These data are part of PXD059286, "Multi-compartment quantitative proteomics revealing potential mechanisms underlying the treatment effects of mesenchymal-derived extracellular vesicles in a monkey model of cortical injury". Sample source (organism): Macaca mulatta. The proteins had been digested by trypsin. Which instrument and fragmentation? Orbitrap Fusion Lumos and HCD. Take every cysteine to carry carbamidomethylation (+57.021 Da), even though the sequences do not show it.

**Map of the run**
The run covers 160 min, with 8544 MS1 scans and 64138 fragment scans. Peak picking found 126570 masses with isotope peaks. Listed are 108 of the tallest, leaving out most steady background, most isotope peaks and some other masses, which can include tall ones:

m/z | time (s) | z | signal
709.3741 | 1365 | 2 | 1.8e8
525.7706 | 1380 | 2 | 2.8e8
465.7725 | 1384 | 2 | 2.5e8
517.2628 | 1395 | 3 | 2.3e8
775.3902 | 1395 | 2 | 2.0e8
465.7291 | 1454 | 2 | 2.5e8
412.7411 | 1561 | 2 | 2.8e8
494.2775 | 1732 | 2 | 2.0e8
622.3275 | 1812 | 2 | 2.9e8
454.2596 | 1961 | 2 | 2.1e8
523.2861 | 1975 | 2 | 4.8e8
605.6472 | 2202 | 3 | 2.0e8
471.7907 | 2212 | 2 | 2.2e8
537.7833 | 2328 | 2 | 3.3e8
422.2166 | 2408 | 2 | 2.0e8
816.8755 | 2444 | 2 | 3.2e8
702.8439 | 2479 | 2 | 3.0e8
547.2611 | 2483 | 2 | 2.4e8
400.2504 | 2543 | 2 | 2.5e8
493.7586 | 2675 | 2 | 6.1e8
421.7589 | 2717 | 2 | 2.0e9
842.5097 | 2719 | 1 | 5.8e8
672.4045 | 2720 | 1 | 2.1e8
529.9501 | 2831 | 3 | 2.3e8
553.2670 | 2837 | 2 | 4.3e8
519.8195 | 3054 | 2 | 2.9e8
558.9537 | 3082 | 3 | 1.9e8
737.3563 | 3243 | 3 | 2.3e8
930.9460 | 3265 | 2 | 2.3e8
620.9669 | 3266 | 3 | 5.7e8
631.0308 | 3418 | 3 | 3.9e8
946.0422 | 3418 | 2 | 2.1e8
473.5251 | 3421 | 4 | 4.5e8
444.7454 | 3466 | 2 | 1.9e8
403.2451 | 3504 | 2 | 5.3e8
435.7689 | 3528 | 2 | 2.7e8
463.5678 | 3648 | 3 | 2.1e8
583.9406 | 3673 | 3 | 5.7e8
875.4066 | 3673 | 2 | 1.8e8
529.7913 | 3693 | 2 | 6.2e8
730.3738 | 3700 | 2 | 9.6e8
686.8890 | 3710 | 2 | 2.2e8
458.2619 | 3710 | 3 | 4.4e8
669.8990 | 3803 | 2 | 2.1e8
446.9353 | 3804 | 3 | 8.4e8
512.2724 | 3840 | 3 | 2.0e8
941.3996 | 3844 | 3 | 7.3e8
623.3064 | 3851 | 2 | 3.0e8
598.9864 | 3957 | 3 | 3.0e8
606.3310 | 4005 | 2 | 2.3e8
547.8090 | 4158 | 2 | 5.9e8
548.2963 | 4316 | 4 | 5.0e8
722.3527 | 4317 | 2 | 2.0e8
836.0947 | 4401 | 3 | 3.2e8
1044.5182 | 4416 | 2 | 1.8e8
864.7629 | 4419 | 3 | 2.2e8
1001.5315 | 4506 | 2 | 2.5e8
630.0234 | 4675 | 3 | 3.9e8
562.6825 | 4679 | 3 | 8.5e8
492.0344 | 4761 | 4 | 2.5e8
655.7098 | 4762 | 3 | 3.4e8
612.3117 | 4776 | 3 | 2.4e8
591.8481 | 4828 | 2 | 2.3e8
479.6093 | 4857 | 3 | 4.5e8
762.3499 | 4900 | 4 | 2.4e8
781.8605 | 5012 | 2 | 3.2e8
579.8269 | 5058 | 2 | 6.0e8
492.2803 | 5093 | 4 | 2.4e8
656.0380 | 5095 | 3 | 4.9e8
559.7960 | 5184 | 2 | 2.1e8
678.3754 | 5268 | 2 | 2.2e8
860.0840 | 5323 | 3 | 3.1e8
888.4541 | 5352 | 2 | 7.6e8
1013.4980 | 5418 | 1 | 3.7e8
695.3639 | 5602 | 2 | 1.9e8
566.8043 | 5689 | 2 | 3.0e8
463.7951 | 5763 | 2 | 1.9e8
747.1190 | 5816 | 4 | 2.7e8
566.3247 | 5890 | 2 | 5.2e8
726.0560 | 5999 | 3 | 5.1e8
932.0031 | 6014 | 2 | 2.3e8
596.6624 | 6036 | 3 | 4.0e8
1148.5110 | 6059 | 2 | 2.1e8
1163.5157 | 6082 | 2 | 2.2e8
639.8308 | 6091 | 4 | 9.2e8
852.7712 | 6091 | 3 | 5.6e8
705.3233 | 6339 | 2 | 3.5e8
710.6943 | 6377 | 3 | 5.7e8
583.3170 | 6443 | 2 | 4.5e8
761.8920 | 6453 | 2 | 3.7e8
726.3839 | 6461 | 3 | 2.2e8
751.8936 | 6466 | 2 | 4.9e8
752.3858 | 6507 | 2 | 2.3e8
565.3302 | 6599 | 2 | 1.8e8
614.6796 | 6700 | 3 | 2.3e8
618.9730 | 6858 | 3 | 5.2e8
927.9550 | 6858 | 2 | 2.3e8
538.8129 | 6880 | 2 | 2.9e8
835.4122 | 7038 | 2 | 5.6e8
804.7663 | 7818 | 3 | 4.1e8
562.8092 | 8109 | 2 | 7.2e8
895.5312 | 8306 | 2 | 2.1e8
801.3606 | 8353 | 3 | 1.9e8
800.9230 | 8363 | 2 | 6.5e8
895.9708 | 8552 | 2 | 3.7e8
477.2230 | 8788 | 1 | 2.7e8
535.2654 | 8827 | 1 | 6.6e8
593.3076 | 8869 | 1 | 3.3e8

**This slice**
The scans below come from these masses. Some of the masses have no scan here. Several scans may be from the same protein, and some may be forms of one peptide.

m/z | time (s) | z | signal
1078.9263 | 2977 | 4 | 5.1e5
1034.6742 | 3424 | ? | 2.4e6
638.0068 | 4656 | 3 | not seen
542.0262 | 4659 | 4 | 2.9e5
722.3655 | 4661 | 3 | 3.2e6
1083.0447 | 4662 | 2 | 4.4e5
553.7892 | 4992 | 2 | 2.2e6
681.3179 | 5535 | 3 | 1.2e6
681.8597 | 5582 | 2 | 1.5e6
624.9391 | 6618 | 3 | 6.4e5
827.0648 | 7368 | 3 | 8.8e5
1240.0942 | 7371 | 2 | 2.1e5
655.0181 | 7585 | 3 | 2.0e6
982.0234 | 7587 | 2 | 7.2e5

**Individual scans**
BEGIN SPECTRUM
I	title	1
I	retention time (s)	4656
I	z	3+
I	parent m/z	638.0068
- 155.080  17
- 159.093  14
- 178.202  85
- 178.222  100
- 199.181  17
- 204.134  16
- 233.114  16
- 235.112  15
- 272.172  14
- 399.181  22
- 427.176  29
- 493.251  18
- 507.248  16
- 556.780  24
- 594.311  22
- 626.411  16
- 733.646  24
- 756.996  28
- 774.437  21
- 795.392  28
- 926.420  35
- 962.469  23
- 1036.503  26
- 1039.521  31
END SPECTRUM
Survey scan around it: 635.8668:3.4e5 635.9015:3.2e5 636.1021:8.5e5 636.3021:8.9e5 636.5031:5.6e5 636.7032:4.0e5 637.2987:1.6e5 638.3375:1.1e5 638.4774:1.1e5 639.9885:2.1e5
Peptide call: ASMHPVTAMLVGKDLKVD
Estimated confidence: 0.90
Protein: Leukotriene A(4) hydrolase (LTA4H, I0FLC3)
Peak identities: 233.114 -> y2 | 399.181 -> a4 | 427.176 -> b4 | 774.437 -> y7 | 795.392 -> b8 | 926.420 -> b9 | 1039.521 -> b10

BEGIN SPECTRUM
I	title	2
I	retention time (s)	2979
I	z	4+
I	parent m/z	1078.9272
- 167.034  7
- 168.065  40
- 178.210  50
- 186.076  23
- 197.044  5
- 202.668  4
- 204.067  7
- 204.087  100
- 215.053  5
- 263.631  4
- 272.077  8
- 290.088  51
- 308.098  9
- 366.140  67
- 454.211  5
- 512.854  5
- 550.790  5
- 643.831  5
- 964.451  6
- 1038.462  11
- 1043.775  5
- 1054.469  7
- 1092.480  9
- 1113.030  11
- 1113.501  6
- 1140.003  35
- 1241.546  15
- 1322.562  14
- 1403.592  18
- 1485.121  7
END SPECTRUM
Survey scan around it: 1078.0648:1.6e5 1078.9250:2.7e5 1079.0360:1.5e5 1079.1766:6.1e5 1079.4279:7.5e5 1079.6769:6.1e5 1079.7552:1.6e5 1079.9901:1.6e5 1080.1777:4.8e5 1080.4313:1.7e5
Peptide call: unidentified

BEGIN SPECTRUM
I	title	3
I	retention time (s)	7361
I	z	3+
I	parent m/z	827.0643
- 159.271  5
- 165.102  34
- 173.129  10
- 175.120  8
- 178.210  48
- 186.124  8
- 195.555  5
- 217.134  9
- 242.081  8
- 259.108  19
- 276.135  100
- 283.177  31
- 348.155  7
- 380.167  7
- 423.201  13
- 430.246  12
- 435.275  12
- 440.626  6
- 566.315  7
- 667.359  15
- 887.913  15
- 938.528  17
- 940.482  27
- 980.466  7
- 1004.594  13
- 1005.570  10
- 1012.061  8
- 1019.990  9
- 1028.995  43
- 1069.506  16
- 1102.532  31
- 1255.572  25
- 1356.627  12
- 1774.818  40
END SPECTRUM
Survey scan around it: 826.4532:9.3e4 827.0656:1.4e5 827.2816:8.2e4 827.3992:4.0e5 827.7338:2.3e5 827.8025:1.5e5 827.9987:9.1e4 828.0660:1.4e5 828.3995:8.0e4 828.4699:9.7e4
Peptide call: FQFPGKPGTYTGEELCTMFIR
Estimated confidence: 0.99
Protein: Apolipoprotein B-100 (APOB, F7CEU1)
Peak identities: 175.120 -> y1 | 186.124 -> GK internal | 259.108 -> b2-NH3 | 276.135 -> b2 | 283.177 -> PGK internal | 380.167 -> TMF internal | 423.201 -> b3 | 430.246 -> FPGK internal | 435.275 -> y3 | 566.315 -> y4 | 667.359 -> y5 | 887.913 -> y15^2 | 940.482 -> y7 | 980.466 -> y17^2 | 1019.990 -> y18-H2O^2 | 1028.995 -> y18^2 | 1069.506 -> y8 | 1102.532 -> y19^2 | 1255.572 -> y10 | 1356.627 -> y11 | 1774.818 -> y15

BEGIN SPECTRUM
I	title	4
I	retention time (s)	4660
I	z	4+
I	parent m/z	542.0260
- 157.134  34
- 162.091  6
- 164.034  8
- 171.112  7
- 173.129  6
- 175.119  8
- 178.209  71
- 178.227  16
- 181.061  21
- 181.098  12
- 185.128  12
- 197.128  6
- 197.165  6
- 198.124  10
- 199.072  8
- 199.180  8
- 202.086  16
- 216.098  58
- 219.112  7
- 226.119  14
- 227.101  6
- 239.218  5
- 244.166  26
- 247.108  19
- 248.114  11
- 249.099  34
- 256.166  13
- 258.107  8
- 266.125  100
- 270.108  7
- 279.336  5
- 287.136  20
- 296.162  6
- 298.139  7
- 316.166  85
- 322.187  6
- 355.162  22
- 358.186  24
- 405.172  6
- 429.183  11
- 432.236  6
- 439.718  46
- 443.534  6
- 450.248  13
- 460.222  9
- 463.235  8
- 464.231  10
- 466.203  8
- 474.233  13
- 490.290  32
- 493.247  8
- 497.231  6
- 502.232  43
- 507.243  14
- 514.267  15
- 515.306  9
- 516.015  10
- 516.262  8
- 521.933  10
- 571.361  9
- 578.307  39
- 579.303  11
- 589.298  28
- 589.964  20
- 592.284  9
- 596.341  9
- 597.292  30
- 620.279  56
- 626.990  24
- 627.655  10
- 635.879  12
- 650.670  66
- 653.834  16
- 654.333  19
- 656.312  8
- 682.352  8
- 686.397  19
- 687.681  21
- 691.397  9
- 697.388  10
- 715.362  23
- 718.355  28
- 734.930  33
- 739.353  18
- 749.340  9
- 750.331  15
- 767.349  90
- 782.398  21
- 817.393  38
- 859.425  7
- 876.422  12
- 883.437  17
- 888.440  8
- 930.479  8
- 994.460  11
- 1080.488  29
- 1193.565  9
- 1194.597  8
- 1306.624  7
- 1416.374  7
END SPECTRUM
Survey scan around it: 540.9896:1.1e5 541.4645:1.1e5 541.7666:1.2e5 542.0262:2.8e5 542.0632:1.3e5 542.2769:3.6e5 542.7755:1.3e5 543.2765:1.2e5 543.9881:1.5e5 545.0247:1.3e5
Peptide call: SQAIAMKEIISDYHQQFR
Estimated confidence: 0.99
Protein: Apolipoprotein B-100 (APOB, F7CEU1)
Peak identities: 175.119 -> y1 | 199.072 -> b2-NH3 | 216.098 -> b2 | 256.166 -> AIA internal | 270.108 -> b3-NH3 | 287.136 -> b3 | 322.187 -> y2 | 358.186 -> y5^2 | 432.236 -> y3-H2O | 439.718 -> y6^2 | 450.248 -> y3 | 460.222 -> AMKE internal | 497.231 -> y7^2 | 521.933 -> y12^3 | 578.307 -> y4 | 589.298 -> y14^3 | 597.292 -> y9^2 | 626.990 -> y15^3 | 650.670 -> y16^3 | 653.834 -> y10^2 | 654.333 -> y10^2 M+1 | 715.362 -> y5 | 718.355 -> y11^2 | 782.398 -> y12^2 | 859.425 -> b8 | 883.437 -> y14^2 | 1080.488 -> y8 | 1193.565 -> y9

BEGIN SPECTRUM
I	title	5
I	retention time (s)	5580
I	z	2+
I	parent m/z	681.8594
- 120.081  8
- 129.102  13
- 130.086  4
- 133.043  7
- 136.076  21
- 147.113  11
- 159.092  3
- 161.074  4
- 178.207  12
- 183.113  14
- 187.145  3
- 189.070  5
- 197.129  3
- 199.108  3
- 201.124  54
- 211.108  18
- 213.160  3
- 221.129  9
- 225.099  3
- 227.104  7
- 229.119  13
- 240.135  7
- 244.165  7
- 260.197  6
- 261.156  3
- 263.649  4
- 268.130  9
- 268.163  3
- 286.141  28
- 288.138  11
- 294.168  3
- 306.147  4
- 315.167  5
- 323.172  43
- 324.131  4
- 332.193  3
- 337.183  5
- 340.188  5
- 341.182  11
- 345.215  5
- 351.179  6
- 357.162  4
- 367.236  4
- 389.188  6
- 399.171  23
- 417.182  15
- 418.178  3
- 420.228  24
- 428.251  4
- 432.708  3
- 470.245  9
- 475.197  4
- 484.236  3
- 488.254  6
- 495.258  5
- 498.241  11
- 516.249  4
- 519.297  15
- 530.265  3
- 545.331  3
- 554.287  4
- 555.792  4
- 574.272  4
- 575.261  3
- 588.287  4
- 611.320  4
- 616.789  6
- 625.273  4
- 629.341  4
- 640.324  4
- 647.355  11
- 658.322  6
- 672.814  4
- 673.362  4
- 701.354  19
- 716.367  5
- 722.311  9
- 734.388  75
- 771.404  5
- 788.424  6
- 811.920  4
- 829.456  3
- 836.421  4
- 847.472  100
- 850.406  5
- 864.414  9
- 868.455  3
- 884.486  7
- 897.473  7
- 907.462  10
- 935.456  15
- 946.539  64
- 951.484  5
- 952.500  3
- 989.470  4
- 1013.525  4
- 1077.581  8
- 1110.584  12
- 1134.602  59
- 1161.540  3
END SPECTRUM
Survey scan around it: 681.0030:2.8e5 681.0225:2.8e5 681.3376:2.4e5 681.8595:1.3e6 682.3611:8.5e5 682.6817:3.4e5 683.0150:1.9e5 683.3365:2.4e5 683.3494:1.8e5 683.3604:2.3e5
Peptide call: EVGMVLSQVCLK
Estimated confidence: 0.99
Protein: Apolipoprotein B-100 (APOB, F7CEU1)
Peak identities: 129.102 -> y1-H2O | 130.086 -> y1-NH3 | 133.043 -> immonium C(cam) | 147.113 -> y1 | 161.074 -> GM-CO internal | 189.070 -> GM internal | 201.124 -> a2 | 211.108 -> b2-H2O | 213.160 -> VL internal | 229.119 -> b2 | 260.197 -> y2 | 268.130 -> b3-H2O | 286.141 -> b3 | 288.138 -> VGM internal | 315.167 -> SQV internal | 389.188 -> a4 | 399.171 -> b4-H2O | 417.182 -> b4 | 420.228 -> y3 | 428.251 -> VLSQ internal | 475.197 -> SQVC internal | 488.254 -> a5 | 498.241 -> b5-H2O | 516.249 -> b5 | 519.297 -> y4 | 611.320 -> b6-H2O | 647.355 -> y5 | 716.367 -> b7 | 734.388 -> y6 | 829.456 -> y7-H2O | 847.472 -> y7 | 946.539 -> y8 | 1077.581 -> y9 | 1134.602 -> y10

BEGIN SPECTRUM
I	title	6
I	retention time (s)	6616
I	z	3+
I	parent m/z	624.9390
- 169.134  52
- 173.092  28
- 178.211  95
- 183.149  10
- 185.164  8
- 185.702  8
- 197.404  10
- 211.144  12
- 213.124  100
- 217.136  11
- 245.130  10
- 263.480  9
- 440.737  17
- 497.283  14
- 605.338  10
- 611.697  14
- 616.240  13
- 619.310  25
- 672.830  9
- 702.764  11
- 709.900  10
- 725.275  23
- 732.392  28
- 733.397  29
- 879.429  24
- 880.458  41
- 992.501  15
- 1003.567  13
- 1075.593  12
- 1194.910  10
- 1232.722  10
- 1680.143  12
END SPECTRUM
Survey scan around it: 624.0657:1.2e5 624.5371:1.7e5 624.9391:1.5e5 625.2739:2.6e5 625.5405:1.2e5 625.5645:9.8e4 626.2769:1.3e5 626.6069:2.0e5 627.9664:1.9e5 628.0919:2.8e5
Peptide call: no confident match

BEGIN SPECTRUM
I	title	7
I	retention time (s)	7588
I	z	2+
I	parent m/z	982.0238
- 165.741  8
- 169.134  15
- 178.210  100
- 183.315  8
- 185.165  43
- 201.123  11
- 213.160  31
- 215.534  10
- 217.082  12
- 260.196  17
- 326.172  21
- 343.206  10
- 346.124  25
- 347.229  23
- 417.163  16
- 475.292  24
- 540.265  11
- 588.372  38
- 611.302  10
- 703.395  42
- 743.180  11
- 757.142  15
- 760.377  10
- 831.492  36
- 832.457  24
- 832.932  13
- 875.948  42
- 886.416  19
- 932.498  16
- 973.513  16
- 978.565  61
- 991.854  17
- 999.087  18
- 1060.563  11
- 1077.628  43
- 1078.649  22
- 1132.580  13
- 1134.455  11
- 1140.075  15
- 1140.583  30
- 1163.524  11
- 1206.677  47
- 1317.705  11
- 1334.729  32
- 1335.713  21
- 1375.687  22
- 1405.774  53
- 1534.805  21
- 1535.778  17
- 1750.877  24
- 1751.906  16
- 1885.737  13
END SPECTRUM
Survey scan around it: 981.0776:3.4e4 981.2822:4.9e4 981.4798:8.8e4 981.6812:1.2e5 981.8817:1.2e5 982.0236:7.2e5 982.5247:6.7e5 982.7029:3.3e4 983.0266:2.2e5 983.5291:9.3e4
Peptide call: VLSEEAQEVFKDIQSLK
Estimated confidence: 0.99
Protein: Apolipoprotein B-100 (APOB, F7CEU1)
Peak identities: 185.165 -> a2 | 201.123 -> LS internal | 213.160 -> b2 | 217.082 -> SE internal | 260.196 -> y2 | 346.124 -> SEE internal | 347.229 -> y3 | 417.163 -> SEEA internal | 475.292 -> y4 | 540.265 -> b5-H2O | 588.372 -> y5 | 611.302 -> b6-H2O | 703.395 -> y6 | 831.492 -> y7 | 875.948 -> y15^2 | 886.416 -> b8 | 932.498 -> y16^2 | 973.513 -> parent-NH3^2 | 978.565 -> y8 | 1077.628 -> y9 | 1206.677 -> y10 | 1317.705 -> y11-NH3 | 1334.729 -> y11 | 1375.687 -> b12 | 1405.774 -> y12 | 1534.805 -> y13 | 1750.877 -> y15

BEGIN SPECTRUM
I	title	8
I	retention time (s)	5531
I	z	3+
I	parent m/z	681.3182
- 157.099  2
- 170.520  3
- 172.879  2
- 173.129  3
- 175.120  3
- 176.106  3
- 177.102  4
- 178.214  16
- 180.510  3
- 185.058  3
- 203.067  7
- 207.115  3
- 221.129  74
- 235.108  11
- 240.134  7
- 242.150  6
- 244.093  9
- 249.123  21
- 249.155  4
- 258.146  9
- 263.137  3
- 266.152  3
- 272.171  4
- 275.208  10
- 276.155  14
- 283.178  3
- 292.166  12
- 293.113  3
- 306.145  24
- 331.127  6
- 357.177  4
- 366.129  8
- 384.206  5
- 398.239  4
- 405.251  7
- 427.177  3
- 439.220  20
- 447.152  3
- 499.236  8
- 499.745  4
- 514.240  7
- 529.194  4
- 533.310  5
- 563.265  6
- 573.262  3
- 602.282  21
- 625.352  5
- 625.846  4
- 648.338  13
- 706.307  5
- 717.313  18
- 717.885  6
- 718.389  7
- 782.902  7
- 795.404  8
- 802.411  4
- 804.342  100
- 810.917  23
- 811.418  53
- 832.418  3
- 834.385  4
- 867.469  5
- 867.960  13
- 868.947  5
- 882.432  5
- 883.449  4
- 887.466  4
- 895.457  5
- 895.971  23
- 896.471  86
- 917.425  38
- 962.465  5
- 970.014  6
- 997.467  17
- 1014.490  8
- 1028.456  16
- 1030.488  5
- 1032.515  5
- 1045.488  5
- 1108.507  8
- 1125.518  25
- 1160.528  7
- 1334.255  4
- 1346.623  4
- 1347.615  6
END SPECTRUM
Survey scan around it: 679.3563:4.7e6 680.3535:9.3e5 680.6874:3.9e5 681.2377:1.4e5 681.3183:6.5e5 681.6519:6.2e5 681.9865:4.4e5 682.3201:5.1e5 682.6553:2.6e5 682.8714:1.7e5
Peptide call: YKLQDFSDQLSDYYEK
Estimated confidence: 0.99
Protein: Apolipoprotein B-100 (APOB, F7CEU1)
Peak identities: 258.146 -> y2-H2O | 276.155 -> y2 | 292.166 -> b2 | 331.127 -> SDQ internal | 357.177 -> LQD internal | 366.129 -> SDY internal | 405.251 -> b3 | 439.220 -> y3 | 499.236 -> b8^2 | 514.240 -> y8-H2O^2 | 529.194 -> SDYY internal | 533.310 -> b4 | 563.265 -> b9^2 | 602.282 -> y4 | 648.338 -> b5 | 717.313 -> y5 | 795.404 -> b6 | 804.342 -> y6 | 882.432 -> b7 | 917.425 -> y7 | 997.467 -> b8 | 1028.456 -> y8-NH3 | 1045.488 -> y8 | 1108.507 -> b9-NH3 | 1125.518 -> b9

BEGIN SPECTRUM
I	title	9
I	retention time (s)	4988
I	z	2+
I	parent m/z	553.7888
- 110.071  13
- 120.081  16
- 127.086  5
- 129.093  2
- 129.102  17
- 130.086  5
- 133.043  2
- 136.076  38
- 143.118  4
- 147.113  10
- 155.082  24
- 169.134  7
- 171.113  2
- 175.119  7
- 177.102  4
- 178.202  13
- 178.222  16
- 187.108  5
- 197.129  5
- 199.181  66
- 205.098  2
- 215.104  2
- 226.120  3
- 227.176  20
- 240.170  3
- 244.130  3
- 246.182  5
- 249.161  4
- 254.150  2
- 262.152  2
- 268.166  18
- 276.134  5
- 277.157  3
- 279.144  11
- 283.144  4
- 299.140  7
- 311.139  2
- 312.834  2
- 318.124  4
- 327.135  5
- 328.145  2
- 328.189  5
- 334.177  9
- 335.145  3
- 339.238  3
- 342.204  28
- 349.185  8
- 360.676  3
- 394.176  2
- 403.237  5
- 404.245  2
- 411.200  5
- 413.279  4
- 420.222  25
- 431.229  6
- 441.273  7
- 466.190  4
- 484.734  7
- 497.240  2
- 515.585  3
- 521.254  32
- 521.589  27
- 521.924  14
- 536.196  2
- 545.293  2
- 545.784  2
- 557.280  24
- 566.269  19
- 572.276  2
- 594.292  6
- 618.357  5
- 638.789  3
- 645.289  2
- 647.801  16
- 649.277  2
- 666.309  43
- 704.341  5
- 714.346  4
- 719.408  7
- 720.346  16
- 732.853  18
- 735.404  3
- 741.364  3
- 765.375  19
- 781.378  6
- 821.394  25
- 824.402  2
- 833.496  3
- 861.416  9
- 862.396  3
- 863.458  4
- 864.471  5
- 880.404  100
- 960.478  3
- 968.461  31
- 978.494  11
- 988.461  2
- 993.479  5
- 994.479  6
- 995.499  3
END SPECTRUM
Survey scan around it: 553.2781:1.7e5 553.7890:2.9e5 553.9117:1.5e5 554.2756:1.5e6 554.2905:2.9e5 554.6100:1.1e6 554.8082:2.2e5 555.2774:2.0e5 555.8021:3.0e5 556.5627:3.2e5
Peptide call: LIDVISMCR
Estimated confidence: 0.99
Protein: Apolipoprotein B-100 (APOB, F7CEU1)
Peak identities: 133.043 -> immonium C(cam) | 175.119 -> y1 | 199.181 -> a2 | 227.176 -> b2 | 318.124 -> y2-NH3 | 328.189 -> IDV internal | 335.145 -> y2 | 342.204 -> b3 | 413.279 -> a4 | 441.273 -> b4 | 466.190 -> y3 | 497.240 -> y8^2 | 536.196 -> y4-NH3 | 649.277 -> y5-NH3 | 666.309 -> y5 | 765.375 -> y6 | 862.396 -> y7-H2O | 880.404 -> y7 | 993.479 -> y8 | 994.479 -> y8 M+1
Further peaks fit a co-eluting peptide: VPGLYYFTYHASSR/3 at m/z 554.28, with 197.129 -> b2 | 254.150 -> b3 | 262.152 -> y2 | 349.185 -> y3 | 420.222 -> y4 | 557.280 -> y5 | 720.346 -> y6 | 821.394 -> y7 | 968.461 -> y8

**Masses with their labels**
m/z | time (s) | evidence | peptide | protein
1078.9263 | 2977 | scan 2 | unassigned | -
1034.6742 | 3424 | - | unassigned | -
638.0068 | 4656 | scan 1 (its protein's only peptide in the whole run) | ASMHPVTAMLVGKDLKVD | LTA4H (rests on one peptide)
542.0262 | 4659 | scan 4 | SQAIAMKEIISDYHQQFR | APOB
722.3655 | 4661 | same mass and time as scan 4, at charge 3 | SQAIAMKEIISDYHQQFR | APOB
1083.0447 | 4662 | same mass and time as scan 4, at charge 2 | SQAIAMKEIISDYHQQFR | APOB
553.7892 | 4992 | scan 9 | LIDVISMCR | APOB
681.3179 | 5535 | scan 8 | YKLQDFSDQLSDYYEK | APOB
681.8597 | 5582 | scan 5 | EVGMVLSQVCLK | APOB
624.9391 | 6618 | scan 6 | unassigned | -
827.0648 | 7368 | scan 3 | FQFPGKPGTYTGEELCTMFIR | APOB
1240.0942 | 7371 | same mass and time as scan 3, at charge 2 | FQFPGKPGTYTGEELCTMFIR | APOB
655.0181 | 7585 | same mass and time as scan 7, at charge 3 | VLSEEAQEVFKDIQSLK | APOB
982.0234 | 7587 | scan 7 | VLSEEAQEVFKDIQSLK | APOB

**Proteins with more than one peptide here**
- Scans 3, 4, 5, 7, 8 and 9: 6 peptides of Apolipoprotein B-100 (APOB, F7CEU1). These scans cover residues 4194-4226, 4254-4262, 4267-4283 and 4471-4504 of its 4555 residues.